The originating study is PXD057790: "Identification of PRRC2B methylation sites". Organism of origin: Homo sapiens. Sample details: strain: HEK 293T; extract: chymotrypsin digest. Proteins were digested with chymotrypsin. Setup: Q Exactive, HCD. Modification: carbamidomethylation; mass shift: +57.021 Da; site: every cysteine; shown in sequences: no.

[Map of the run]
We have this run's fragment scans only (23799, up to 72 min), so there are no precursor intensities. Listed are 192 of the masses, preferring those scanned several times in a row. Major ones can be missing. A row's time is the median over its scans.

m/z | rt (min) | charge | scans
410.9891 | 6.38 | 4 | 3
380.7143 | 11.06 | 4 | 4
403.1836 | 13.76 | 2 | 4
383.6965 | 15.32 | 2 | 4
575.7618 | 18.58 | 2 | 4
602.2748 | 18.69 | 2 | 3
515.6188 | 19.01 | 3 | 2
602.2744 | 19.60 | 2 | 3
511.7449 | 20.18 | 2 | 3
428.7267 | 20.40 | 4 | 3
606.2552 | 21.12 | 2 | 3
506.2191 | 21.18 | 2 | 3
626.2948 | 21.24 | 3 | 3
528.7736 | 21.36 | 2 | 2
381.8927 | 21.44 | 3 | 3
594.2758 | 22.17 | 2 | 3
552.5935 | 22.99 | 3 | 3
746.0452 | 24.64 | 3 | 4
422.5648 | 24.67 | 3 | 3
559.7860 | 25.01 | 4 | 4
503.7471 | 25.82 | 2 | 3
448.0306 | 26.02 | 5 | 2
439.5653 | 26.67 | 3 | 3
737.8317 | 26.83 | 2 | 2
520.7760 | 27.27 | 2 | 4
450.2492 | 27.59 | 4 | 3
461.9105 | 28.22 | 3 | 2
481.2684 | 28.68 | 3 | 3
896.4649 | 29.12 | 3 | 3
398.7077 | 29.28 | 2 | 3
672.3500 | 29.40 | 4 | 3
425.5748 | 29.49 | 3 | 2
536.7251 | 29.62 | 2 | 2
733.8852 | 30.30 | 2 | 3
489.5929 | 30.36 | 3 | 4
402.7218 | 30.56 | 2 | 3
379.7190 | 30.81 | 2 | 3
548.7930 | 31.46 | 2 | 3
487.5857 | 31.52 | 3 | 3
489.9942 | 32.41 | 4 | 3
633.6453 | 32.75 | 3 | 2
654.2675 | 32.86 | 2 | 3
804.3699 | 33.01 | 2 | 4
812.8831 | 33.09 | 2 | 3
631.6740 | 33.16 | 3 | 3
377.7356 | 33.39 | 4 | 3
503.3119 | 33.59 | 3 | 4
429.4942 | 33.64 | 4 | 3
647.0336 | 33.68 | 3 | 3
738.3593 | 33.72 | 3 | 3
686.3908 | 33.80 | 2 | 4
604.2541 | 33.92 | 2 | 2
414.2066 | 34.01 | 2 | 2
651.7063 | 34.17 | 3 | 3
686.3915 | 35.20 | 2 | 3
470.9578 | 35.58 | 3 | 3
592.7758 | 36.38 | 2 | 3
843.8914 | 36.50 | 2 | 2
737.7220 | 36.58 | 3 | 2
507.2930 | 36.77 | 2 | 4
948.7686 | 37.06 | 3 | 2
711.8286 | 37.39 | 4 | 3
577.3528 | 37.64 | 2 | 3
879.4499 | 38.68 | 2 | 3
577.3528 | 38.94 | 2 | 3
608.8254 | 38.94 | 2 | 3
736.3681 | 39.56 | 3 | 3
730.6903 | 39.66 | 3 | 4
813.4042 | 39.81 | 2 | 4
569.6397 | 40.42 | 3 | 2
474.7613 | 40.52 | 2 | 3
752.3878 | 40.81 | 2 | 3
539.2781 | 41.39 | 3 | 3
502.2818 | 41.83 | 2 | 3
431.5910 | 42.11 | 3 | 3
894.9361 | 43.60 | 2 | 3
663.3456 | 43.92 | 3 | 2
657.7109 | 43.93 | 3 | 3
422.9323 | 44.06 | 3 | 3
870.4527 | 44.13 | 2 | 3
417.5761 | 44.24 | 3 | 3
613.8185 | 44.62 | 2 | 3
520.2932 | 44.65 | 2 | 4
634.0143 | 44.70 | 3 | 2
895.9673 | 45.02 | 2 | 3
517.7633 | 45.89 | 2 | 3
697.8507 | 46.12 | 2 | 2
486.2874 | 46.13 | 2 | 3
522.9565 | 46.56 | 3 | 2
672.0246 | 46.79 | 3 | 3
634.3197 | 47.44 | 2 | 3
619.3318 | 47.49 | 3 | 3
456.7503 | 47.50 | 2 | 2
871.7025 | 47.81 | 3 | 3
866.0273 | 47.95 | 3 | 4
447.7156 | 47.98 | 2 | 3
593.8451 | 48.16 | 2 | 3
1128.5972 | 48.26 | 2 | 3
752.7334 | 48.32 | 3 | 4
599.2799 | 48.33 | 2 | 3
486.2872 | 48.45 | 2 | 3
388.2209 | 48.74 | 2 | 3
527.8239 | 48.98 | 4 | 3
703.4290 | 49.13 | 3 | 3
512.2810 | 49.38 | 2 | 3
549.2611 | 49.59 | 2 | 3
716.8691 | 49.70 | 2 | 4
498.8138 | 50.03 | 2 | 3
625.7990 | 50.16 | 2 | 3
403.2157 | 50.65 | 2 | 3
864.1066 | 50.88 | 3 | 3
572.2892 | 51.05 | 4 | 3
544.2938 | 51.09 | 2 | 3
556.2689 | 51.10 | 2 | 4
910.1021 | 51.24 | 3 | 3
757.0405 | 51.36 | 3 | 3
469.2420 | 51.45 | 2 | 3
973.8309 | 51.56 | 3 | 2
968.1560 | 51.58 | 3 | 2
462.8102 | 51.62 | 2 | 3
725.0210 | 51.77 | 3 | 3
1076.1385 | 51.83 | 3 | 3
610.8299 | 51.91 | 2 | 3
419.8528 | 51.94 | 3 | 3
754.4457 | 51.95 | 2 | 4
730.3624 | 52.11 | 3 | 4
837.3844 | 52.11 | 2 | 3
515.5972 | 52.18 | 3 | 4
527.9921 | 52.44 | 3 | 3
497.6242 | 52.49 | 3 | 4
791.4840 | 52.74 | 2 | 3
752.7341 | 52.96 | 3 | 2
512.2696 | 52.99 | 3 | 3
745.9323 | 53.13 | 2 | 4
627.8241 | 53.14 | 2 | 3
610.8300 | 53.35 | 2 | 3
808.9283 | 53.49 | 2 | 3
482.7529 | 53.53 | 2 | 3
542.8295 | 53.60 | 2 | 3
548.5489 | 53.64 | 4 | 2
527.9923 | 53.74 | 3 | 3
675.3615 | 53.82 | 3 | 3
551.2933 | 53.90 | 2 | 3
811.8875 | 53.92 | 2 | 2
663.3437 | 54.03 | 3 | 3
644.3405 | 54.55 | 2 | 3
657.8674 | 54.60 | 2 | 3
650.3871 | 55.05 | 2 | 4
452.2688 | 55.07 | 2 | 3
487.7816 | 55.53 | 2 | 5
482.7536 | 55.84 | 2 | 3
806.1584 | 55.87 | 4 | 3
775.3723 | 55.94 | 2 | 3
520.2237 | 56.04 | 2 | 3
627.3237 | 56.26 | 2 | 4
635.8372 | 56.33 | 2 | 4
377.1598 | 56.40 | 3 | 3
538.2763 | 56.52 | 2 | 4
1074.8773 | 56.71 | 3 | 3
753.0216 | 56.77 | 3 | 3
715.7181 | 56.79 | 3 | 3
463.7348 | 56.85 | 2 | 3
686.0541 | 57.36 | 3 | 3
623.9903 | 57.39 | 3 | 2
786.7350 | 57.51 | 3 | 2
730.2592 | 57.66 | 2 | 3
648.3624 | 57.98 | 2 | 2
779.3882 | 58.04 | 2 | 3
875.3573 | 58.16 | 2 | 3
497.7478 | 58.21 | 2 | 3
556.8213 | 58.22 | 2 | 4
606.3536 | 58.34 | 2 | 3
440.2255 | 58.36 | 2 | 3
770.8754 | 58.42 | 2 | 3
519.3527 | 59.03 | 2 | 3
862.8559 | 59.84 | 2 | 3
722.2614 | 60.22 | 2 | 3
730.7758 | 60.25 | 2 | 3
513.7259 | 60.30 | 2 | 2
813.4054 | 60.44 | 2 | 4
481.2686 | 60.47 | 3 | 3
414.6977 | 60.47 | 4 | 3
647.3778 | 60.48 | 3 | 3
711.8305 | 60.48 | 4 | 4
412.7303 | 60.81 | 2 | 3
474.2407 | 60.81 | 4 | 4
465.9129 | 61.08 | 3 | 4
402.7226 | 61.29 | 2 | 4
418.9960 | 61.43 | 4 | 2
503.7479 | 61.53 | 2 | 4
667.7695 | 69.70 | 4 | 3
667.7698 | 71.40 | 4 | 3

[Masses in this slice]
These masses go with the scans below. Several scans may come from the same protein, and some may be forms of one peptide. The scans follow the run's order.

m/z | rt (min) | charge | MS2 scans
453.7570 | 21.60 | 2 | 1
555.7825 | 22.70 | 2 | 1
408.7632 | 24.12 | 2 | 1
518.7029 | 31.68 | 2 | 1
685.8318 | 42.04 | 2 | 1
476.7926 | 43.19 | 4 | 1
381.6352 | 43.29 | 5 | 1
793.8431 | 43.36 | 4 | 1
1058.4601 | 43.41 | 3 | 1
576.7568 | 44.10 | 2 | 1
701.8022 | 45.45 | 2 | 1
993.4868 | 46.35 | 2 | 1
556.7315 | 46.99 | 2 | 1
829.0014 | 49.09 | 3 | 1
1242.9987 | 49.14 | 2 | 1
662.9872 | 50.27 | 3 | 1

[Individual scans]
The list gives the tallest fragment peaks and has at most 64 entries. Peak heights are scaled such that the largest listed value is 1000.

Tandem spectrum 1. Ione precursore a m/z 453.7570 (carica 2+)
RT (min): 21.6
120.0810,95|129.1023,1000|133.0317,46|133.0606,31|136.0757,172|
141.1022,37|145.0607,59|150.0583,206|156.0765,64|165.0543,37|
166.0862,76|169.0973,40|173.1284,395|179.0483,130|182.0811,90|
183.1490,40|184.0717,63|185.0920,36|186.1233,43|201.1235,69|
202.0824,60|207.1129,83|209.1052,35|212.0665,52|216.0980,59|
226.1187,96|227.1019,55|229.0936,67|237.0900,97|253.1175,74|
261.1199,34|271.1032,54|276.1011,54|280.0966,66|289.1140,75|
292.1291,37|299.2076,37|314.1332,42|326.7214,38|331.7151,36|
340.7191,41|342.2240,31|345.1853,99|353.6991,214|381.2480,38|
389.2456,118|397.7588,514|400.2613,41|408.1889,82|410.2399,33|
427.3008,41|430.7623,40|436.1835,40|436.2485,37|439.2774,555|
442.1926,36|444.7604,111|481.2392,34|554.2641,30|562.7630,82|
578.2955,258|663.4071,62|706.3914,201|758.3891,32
Fragment matches:
179.05  y1
280.10  y2
408.19  y3
578.30  y5
706.39  y6
353.70  y6^2
410.24  y7^2
201.12  b2
345.19  y6-17^2
173.13  a2
299.21  LKG internal
427.30  KGIK internal
Peptide: SLKGIKTC (99%)
Protein: Heterogeneous nuclear ribonucleoprotein U (HNRNPU, Q00839)

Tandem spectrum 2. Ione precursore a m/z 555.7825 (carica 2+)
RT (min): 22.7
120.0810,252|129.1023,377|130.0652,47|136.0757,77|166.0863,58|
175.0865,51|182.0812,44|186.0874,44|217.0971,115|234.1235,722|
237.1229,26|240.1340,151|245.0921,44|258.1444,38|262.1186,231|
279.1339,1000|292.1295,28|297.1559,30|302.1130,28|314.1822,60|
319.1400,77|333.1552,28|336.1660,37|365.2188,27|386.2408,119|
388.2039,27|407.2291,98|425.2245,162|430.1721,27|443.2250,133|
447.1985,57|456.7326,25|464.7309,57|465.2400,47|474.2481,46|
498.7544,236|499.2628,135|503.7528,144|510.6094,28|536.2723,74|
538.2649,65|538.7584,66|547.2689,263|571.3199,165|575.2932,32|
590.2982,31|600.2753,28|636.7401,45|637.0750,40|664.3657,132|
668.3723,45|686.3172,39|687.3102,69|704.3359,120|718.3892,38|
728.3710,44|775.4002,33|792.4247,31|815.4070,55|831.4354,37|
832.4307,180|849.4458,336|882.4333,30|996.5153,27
Fragment matches:
182.08  y1
279.13  y2
407.23  y3
536.27  y4
664.37  y5
792.42  y6
849.45  y7
425.22  y7^2
996.52  y8
262.12  b2
319.14  b3
447.20  b4
575.29  b5
704.34  b6
832.43  b7
775.40  y6-17
388.20  y6-17^2
831.44  y7-18
245.09  b2-17
302.11  b3-17
430.17  b4-17
687.31  b6-17
815.41  b7-17
456.73  b8-17^2
234.12  a2
547.27  parent-17^2
186.09  GQ internal
240.13  KE-18 internal
258.14  KE internal
314.18  GQK internal
333.16  FGQ internal
386.24  KEK internal
443.23  GQKE internal
120.08  Imm-F
136.08  Imm-Y
Peptide: NFGQKEKPY (99%)
Protein: Heterogeneous nuclear ribonucleoprotein U (HNRNPU, Q00839)

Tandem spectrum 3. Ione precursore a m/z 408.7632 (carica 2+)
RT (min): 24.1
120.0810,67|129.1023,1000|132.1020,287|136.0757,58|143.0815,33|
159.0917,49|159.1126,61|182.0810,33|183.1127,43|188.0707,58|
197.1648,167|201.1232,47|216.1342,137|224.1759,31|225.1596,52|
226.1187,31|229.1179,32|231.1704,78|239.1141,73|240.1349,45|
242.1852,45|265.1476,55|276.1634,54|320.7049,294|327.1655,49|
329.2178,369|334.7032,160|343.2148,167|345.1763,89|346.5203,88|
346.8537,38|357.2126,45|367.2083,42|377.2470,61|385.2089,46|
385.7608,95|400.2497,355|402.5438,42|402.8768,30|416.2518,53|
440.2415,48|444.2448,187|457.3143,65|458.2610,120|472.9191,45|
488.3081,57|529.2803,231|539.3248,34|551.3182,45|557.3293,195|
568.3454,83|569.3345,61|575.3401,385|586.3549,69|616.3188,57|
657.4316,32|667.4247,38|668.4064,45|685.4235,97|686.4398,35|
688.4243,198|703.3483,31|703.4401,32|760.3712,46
Fragment matches:
132.10  y1
231.17  y2
488.31  y4
575.34  y5
688.42  y6
242.19  b2
329.22  b3
457.31  b4
586.35  b5
685.42  b6
343.21  b6^2
557.33  y5-18
224.18  b2-18
225.16  b2-17
568.35  b5-18
569.33  b5-17
334.70  b6-17^2
657.43  a6
400.25  parent-17^2
183.11  IS-18 internal
201.12  IS internal
216.13  SK internal
229.12  EV internal
327.17  SKE-18 internal
345.18  SKE internal
357.21  KEV internal
444.24  SKEV internal
458.26  ISKE internal
Peptide: KISKEVL (99%)
Protein: Heterogeneous nuclear ribonucleoprotein U (HNRNPU, Q00839)

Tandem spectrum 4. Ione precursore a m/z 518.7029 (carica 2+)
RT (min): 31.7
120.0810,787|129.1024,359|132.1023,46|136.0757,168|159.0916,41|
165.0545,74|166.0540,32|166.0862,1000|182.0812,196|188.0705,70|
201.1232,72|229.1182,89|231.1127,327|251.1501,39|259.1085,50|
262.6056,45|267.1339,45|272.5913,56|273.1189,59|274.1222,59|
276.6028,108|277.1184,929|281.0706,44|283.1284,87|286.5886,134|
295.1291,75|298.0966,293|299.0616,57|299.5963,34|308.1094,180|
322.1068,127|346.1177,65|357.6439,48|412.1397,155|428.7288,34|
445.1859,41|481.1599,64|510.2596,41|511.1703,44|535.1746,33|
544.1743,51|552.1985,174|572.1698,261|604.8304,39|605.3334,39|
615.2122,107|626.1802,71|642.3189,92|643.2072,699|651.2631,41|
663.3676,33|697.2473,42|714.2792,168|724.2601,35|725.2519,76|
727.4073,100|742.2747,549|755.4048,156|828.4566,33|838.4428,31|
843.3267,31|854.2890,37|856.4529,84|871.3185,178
Fragment matches:
166.09  y1
295.13  y2
298.10  b2
412.14  b3
572.17  b4
286.59  b4^2
643.21  b5
322.11  b5^2
742.27  b6
871.32  b7
277.12  y2-18
626.18  b5-17
724.26  b6-18
725.25  b6-17
854.29  b7-17
544.17  a4
615.21  a5
714.28  a6
843.33  a7
201.12  VE-28 internal
229.12  VE internal
346.12  NCA internal
445.19  NCAV internal
120.08  Imm-F
Peptide: CHNCAVEF (99%)
Protein: Heterogeneous nuclear ribonucleoprotein U (HNRNPU, Q00839)

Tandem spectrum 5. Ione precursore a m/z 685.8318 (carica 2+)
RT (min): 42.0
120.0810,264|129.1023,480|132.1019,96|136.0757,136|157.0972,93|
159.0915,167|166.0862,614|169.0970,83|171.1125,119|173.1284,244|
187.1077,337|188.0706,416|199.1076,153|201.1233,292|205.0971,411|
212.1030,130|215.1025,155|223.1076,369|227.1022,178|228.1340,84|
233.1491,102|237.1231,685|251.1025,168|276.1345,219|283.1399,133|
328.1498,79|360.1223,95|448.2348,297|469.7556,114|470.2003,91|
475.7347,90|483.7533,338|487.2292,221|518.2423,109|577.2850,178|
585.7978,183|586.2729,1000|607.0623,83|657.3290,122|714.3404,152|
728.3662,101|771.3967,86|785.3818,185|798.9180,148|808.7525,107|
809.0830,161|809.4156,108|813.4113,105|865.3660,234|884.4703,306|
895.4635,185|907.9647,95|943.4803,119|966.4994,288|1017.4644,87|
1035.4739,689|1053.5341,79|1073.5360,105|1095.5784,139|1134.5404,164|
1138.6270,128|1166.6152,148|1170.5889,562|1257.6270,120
Fragment matches:
166.09  y1
237.12  y2
251.10  b2
865.37  b8
1035.47  b10
518.24  b10^2
1134.54  b11
1017.46  b10-18
223.11  a2
228.13  GVA internal
120.08  Imm-F
136.08  Imm-Y
Peptide: SYAKN(deam)GQDLGVAF (75%) or something else (25%)
Protein: Heterogeneous nuclear ribonucleoprotein U (HNRNPU, Q00839), if the peptide is right

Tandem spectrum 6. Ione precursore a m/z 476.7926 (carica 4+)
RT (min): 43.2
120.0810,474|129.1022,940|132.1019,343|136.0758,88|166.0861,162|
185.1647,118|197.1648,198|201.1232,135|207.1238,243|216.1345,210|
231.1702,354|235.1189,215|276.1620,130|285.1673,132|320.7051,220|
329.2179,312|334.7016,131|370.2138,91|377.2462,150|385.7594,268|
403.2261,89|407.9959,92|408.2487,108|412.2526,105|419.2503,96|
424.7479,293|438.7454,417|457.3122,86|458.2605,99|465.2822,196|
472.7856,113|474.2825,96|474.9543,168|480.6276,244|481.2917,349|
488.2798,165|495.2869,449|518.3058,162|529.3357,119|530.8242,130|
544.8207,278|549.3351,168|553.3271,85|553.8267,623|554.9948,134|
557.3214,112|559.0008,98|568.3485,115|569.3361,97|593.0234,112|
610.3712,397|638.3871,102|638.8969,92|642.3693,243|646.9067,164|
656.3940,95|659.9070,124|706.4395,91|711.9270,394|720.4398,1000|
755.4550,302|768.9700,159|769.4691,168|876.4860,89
Against scan 3, this peptide measures about 1087.63 Da heavier. The peaks in common include that scan's b3, b4, y1 and y2.
Fragment matches:
132.10  y1
231.17  y2
465.28  y4
518.31  y9^2
553.83  y10^2
610.37  y11^2
659.91  y12^2
554.99  y15^3
329.22  b3
457.31  b4
646.91  b12^2
720.44  b13^2
480.63  b13^3
768.97  b14^2
568.35  b5-18
285.17  b5-17^2
334.70  b6-17^2
638.39  b12-17^2
711.93  b13-17^2
201.12  IS internal
207.12  PH-28 internal
216.13  SK internal
235.12  PH internal
458.26  ISKE internal
120.08  Imm-F
769.47  b14^2 isotope
Peptide: KISKEVLAGRPLFPHVL (99%)
Protein: Heterogeneous nuclear ribonucleoprotein U (HNRNPU, Q00839)

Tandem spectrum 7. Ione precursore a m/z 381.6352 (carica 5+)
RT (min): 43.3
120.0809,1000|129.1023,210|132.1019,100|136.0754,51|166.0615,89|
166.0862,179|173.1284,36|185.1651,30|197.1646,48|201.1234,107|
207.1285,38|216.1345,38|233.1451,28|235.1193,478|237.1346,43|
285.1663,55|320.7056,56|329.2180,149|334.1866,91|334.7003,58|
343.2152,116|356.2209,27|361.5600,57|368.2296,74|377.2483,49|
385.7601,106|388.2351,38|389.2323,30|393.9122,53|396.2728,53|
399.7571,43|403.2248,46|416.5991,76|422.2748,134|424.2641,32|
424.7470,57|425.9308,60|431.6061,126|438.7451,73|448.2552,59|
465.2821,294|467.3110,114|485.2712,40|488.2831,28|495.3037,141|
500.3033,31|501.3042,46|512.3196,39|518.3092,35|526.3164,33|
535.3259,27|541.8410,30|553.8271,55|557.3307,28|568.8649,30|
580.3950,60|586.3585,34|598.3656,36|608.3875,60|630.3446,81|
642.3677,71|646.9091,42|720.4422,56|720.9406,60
The same neutral mass as scan 6, in a different charge state and at about the same time. Shared peaks include scan 6's b3, b12^2, b13^2, y1, y4, y9^2 and y10^2.
Fragment matches:
132.10  y1
368.23  y3
465.28  y4
233.15  y4^2
518.31  y9^2
553.83  y10^2
329.22  b3
586.36  b5
343.22  b6^2
399.76  b7^2
541.84  b10^2
361.56  b10^3
393.91  b11^3
646.91  b12^2
431.61  b12^3
720.44  b13^2
285.17  b5-17^2
334.70  b6-17^2
173.13  IS-28 internal
201.12  IS internal
216.13  SK internal
235.12  PH internal
237.13  HV internal
334.19  PHV internal
424.26  GRPL internal
120.08  Imm-F
720.94  b13^2 isotope
Peptide: KISKEVLAGRPLFPHVL (99%)
Protein: Heterogeneous nuclear ribonucleoprotein U (HNRNPU, Q00839)

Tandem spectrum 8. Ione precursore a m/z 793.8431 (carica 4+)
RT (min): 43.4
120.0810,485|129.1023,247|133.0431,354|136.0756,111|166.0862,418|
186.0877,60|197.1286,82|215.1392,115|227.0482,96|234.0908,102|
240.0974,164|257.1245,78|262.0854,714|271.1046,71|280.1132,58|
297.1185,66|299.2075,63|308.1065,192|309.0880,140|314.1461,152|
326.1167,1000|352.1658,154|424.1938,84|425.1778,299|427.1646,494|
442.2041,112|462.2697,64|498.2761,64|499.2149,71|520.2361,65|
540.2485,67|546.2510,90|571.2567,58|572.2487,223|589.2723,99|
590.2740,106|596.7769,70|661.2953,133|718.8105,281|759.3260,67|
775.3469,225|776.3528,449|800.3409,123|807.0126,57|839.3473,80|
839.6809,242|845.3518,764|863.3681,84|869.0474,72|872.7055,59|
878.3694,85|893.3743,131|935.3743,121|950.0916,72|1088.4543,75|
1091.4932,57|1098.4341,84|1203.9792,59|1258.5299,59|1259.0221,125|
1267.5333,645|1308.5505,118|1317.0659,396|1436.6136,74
Fragment matches:
166.09  y1
326.12  y2
427.16  y3
540.25  y4
299.21  b3
1091.49  b9
546.25  b9^2
596.78  b10^2
661.30  b11^2
1436.61  b12
718.81  b12^2
800.34  b13^2
893.37  b15^2
807.01  b20^3
1267.53  b21^2
845.35  b21^3
1317.07  b22^2
878.37  b22^3
308.11  y2-18
1258.53  b21-18^2
1259.02  b21-17^2
1308.55  b22-17^2
197.13  IT-18 internal
215.14  IT internal
234.09  TC-28 internal
262.09  TC internal
520.24  EKFD internal
120.08  Imm-F
133.04  Imm-C(cam)
136.08  Imm-Y
Peptide: KGIKTCNCETEDYGEKFDENDVITCF (99%)
Protein: Heterogeneous nuclear ribonucleoprotein U (HNRNPU, Q00839)

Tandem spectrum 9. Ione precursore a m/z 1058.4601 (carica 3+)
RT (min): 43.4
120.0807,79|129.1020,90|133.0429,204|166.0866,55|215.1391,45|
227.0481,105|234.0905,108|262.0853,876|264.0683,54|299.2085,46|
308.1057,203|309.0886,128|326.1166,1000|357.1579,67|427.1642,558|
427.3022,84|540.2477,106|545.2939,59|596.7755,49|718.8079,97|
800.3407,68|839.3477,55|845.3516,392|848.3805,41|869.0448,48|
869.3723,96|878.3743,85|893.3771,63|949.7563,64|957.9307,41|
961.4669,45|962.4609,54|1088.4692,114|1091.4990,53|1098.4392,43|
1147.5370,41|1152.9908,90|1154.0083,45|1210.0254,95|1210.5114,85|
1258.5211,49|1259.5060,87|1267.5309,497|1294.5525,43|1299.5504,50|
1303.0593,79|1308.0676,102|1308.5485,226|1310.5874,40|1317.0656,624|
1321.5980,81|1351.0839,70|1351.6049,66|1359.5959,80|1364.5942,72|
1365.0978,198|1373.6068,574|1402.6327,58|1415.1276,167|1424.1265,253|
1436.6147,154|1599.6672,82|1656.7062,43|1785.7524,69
Fragment matches:
166.09  y1
326.12  y2
427.16  y3
540.25  y4
1259.51  y10
299.21  b3
427.30  b4
962.46  b8
1091.50  b9
596.78  b10^2
1321.60  b11
1436.61  b12
718.81  b12^2
1599.67  b13
800.34  b13^2
1656.71  b14
1785.75  b15
893.38  b15^2
1088.47  b18^2
1152.99  b19^2
1210.03  b20^2
1267.53  b21^2
1317.07  b22^2
1373.61  b23^2
1424.13  b24^2
308.11  y2-18
1258.52  b21-18^2
1308.07  b22-18^2
1308.55  b22-17^2
1364.59  b23-18^2
1365.10  b23-17^2
1415.13  b24-18^2
215.14  IT internal
234.09  TC-28 internal
262.09  TC internal
120.08  Imm-F
133.04  Imm-C(cam)
Peptide: KGIKTCNCETEDYGEKFDENDVITCF at M+1 (99%)
Protein: Heterogeneous nuclear ribonucleoprotein U (HNRNPU, Q00839)

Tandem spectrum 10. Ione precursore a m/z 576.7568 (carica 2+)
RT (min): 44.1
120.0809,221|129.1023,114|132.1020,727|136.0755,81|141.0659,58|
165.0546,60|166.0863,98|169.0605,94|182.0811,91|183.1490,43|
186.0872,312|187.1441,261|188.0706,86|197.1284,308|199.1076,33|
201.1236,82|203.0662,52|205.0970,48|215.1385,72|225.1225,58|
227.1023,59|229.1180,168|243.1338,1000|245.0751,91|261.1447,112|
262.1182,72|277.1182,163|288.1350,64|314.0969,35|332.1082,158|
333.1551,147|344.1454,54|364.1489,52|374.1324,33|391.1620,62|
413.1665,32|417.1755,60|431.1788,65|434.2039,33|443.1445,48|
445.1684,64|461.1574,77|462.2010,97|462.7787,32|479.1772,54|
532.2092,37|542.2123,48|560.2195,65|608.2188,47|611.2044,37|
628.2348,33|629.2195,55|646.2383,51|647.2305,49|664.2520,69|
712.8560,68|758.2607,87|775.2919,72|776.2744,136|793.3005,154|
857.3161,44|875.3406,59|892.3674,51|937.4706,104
Fragment matches:
132.10  y1
261.14  y2
186.09  b2
333.16  b3
462.20  b4
664.25  b6
793.30  b7
892.37  b8
243.13  y2-18
169.06  b2-17
445.17  b4-17
532.21  b5-17
647.23  b6-17
775.29  b7-18
776.27  b7-17
875.34  b8-17
434.20  a4
201.12  EV-28 internal
203.07  SD internal
229.12  EV internal
245.08  DE internal
262.12  NF internal
277.12  FE internal
314.10  ESD-18 internal
332.11  ESD internal
344.15  DEV internal
364.15  FES internal
391.16  NFE internal
431.18  SDEV internal
479.18  FESD internal
120.08  Imm-F
Peptide: ANFESDEVEL (99%)
Protein: Heterogeneous nuclear ribonucleoprotein U (HNRNPU, Q00839)

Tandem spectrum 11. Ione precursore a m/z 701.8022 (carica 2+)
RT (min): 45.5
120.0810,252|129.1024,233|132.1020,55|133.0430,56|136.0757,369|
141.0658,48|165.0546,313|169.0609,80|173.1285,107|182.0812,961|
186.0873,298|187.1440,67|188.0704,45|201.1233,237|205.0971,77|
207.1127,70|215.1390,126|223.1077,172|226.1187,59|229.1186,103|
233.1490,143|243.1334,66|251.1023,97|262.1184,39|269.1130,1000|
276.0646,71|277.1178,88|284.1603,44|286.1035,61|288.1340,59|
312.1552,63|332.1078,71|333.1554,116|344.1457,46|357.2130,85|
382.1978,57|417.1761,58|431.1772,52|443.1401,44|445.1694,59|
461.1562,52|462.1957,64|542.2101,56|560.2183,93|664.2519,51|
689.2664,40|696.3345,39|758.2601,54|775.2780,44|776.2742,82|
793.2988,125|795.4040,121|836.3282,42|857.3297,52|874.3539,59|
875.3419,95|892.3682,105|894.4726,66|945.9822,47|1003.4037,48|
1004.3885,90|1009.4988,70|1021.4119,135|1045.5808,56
Compared with scan 10, this peptide measures about 250.09 Da heavier. Shared peaks include scan 10's b2, b3, b4, b6, b7 and b8. Moved by the same mass: scan 10's y1 to 382.20 (y3 here).
Fragment matches:
182.08  y1
269.11  y2
382.20  y3
186.09  b2
333.16  b3
462.20  b4
664.25  b6
793.30  b7
892.37  b8
1021.41  b9
251.10  y2-18
169.06  b2-17
445.17  b4-17
776.27  b7-17
874.35  b8-18
875.34  b8-17
1003.40  b9-18
1004.39  b9-17
173.13  LS-28 internal
201.12  LS internal
215.14  EL-28 internal
229.12  EV internal
243.13  EL internal
262.12  NF internal
277.12  FE internal
332.11  ESD internal
344.15  DEV internal
431.18  SDEV internal
120.08  Imm-F
136.08  Imm-Y
Peptide: ANFESDEVELSY (99%)
Protein: Heterogeneous nuclear ribonucleoprotein U (HNRNPU, Q00839)

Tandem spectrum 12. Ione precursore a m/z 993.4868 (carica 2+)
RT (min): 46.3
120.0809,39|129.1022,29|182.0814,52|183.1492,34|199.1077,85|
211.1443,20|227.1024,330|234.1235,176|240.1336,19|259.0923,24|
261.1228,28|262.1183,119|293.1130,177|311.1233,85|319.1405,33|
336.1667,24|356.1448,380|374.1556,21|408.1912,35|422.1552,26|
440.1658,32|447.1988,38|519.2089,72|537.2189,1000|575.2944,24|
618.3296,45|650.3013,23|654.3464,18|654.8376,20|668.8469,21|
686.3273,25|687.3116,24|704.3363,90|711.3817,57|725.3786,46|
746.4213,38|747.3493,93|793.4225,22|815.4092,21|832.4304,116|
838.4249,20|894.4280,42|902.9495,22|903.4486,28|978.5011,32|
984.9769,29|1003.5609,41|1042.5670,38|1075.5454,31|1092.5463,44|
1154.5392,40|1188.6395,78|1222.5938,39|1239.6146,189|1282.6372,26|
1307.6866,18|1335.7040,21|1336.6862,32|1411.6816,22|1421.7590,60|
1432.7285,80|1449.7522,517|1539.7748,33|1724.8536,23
Against scan 2, this peptide measures about 875.41 Da heavier. Shared peaks include that scan's b2, b3, b4, b5, b6, b7 and y1. Shifted by that mass: scan 2's y2 to 1154.54 (y9 here), y3 to 1282.64 (y10 here), y4 to 1411.68 (y11 here), y5 to 1539.77 (y12 here), y7 to 1724.85 (y14 here).
Fragment matches:
182.08  y1
311.12  y2
440.17  y3
537.22  y4
650.30  y5
747.35  y6
894.43  y7
1154.54  y9
1282.64  y10
1411.68  y11
1539.77  y12
1724.85  y14
262.12  b2
319.14  b3
447.20  b4
575.29  b5
704.34  b6
832.43  b7
1092.55  b9
1239.61  b10
1449.75  b12
725.38  b12^2
838.42  b14^2
902.95  b15^2
293.11  y2-18
422.16  y3-18
519.21  y4-18
686.33  b6-18
687.31  b6-17
815.41  b7-17
1222.59  b10-17
1432.73  b12-17
234.12  a2
1421.76  a12
984.98  parent-17^2
183.15  PI-28 internal
199.11  PE-28 internal
211.14  PI internal
227.10  PE internal
259.09  EE internal
261.12  PY internal
356.14  PEE internal
408.19  PYF internal
618.33  PYFPI internal
120.08  Imm-F
903.45  b15^2 isotope
Peptide: NFGQKEKPYFPIPEEY (99%)
Protein: Heterogeneous nuclear ribonucleoprotein U (HNRNPU, Q00839)

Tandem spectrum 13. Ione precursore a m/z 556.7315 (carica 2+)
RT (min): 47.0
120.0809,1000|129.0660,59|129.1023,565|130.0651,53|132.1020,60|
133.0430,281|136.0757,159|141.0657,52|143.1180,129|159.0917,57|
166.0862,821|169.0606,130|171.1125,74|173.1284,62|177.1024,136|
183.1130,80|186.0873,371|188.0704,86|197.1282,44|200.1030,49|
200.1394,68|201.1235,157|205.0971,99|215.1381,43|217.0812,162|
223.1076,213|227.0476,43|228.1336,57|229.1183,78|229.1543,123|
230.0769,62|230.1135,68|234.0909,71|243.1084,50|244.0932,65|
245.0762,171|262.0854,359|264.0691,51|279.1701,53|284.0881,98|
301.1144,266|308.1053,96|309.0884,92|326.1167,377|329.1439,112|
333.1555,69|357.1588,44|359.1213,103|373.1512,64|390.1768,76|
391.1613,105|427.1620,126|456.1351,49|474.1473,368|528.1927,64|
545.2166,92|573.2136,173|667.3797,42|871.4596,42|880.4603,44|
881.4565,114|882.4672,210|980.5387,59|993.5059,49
Relative to scan 8, the neutral mass is about 2059.89 Da lighter. Recurring here: scan 8's y1, y2 and y3.
Fragment matches:
166.09  y1
326.12  y2
427.16  y3
245.08  b2
359.12  b3
474.15  b4
573.21  b5
308.11  y2-18
456.14  b4-18
217.08  a2
545.22  a5
329.14  NDV internal
120.08  Imm-F
133.04  Imm-C(cam)
Peptide: DENDVITCF (99%)
Protein: Heterogeneous nuclear ribonucleoprotein U (HNRNPU, Q00839)

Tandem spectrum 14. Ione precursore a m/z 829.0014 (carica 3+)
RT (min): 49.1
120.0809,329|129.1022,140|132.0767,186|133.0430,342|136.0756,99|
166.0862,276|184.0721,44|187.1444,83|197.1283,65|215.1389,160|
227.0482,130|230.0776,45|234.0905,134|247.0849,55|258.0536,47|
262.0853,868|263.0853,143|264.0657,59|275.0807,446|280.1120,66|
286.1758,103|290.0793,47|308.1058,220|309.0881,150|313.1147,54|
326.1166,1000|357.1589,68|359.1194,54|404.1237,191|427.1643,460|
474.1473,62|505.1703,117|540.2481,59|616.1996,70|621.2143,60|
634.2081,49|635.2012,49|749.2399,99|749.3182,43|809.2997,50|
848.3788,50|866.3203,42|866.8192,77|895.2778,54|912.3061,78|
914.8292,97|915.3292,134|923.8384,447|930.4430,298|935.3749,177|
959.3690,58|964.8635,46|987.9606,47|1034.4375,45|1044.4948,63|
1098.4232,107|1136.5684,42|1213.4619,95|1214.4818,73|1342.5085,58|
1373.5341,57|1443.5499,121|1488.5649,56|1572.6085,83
Against scan 8, the neutral mass is about 687.36 Da lighter. The peaks in common include scan 8's y1, y2, y3 and y4. Moved by the same mass, divided by the ion's charge: that scan's b9 to 404.12 (b3 here), b12 to 749.24 (b6 here), b21^2 to 923.84 (b15^2 here).
Fragment matches:
166.09  y1
326.12  y2
427.16  y3
540.25  y4
275.08  b2
404.12  b3
505.17  b4
634.21  b5
749.24  b6
912.31  b7
1373.53  b11
1488.56  b12
809.30  b13^2
866.32  b14^2
923.84  b15^2
308.11  y2-18
258.05  b2-17
616.20  b5-18
895.28  b7-17
914.83  b15-18^2
915.33  b15-17^2
964.86  b16-17^2
247.08  a2
187.14  IT-28 internal
197.13  IT-18 internal
215.14  IT internal
230.08  ND internal
234.09  TC-28 internal
262.09  TC internal
290.08  CE internal
359.12  DEN internal
474.15  DEND internal
120.08  Imm-F
133.04  Imm-C(cam)
136.08  Imm-Y
866.82  b14^2 isotope
Peptide: NCETEDYGEKFDENDVITCF (99%)
Protein: Heterogeneous nuclear ribonucleoprotein U (HNRNPU, Q00839)

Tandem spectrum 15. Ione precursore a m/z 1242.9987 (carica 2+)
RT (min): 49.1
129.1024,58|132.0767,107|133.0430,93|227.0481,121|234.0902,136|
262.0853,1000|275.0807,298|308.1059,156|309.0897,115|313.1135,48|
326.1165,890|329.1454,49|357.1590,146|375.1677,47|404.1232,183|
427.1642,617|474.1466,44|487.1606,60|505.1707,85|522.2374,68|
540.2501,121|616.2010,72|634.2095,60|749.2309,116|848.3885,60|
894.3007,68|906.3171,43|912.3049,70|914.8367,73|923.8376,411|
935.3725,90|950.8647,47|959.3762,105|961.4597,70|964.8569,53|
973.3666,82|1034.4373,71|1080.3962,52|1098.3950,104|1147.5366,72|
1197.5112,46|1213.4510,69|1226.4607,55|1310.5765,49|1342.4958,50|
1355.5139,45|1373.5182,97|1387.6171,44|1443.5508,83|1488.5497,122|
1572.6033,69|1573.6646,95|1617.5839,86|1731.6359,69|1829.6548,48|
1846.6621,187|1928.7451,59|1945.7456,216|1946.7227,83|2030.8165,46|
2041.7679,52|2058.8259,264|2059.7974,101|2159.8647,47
Same neutral mass as scan 14, in a different charge state and at about the same time. Recurring here: scan 14's b6, b7, b11, b12, b15^2, y2, y3 and y4.
Fragment matches:
326.12  y2
427.16  y3
540.25  y4
1387.62  y11
1573.66  y13
275.08  b2
404.12  b3
505.17  b4
634.21  b5
749.23  b6
912.30  b7
1226.46  b10
1373.52  b11
1488.55  b12
1617.58  b13
1731.64  b14
1846.66  b15
923.84  b15^2
1945.75  b16
973.37  b16^2
2058.83  b17
2159.86  b18
308.11  y2-18
522.24  y4-18
487.16  b4-18
616.20  b5-18
894.30  b7-18
1355.51  b11-18
1829.65  b15-17
914.84  b15-18^2
964.86  b16-17^2
2041.77  b17-17
2030.82  a17
234.09  TC-28 internal
262.09  TC internal
329.15  NDV internal
357.16  ITC-18 internal
375.17  ITC internal
474.15  DEND internal
133.04  Imm-C(cam)
Peptide: NCETEDYGEKFDENDVITCF (99%)
Protein: Heterogeneous nuclear ribonucleoprotein U (HNRNPU, Q00839)

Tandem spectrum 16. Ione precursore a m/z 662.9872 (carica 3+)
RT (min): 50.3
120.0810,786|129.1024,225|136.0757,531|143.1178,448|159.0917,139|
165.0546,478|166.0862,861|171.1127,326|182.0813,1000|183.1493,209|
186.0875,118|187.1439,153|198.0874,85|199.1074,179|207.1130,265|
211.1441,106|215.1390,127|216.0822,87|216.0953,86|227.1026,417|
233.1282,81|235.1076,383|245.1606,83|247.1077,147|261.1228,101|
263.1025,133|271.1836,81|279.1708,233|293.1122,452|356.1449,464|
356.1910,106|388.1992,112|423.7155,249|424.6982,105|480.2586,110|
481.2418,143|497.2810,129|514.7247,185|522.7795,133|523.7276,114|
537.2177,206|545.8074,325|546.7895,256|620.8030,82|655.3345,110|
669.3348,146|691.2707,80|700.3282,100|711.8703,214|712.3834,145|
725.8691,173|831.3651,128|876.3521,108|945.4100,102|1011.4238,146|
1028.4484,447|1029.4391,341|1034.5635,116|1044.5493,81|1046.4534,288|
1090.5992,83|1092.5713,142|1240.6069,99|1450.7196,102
Relative to scan 12, this peptide measures about 0.98 Da heavier. Shared peaks include scan 12's y1 and y4. Moved by the same mass, divided by the ion's charge: that scan's b2 to 263.10, b10 to 1240.61, b12 to 1450.72, b12^2 to 725.87.
Fragment matches:
182.08  y1
537.22  y4
263.10  b2
1240.61  b10
620.80  b10^2
669.33  b11^2
1450.72  b12
725.87  b12^2
293.11  y2-18
235.11  a2
356.14  PEE internal
120.08  Imm-F
136.08  Imm-Y
Peptide: N(deam)FGQKEKPYFPIPEEY (90%)
Protein: Heterogeneous nuclear ribonucleoprotein U (HNRNPU, Q00839)

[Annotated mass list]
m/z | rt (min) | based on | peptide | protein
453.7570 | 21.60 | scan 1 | SLKGIKTC | HNRNPU
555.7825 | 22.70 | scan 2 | NFGQKEKPY | HNRNPU
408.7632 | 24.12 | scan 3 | KISKEVL | HNRNPU
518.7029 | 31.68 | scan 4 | CHNCAVEF | HNRNPU
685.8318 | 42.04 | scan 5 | SYAKN(deam)GQDLGVAF (uncertain) | HNRNPU, if the peptide is right
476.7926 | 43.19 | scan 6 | KISKEVLAGRPLFPHVL | HNRNPU
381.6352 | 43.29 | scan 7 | KISKEVLAGRPLFPHVL | HNRNPU
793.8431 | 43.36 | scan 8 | KGIKTCNCETEDYGEKFDENDVITCF | HNRNPU
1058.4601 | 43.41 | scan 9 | KGIKTCNCETEDYGEKFDENDVITCF at M+1 | HNRNPU
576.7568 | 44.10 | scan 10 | ANFESDEVEL | HNRNPU
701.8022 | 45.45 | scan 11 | ANFESDEVELSY | HNRNPU
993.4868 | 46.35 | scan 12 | NFGQKEKPYFPIPEEY | HNRNPU
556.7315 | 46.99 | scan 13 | DENDVITCF | HNRNPU
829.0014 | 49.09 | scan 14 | NCETEDYGEKFDENDVITCF | HNRNPU
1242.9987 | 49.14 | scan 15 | NCETEDYGEKFDENDVITCF | HNRNPU
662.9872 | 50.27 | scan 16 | N(deam)FGQKEKPYFPIPEEY | HNRNPU

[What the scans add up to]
- Scans 1, 2, 3, 4, 6, 7, 8, 9, 10, 11, 12, 13, 14, 15 and 16: 11 peptides of Heterogeneous nuclear ribonucleoprotein U (HNRNPU, Q00839). These scans cover residues 382-421 and 433-473 of its 825 residues. Scan 5 may belong here too.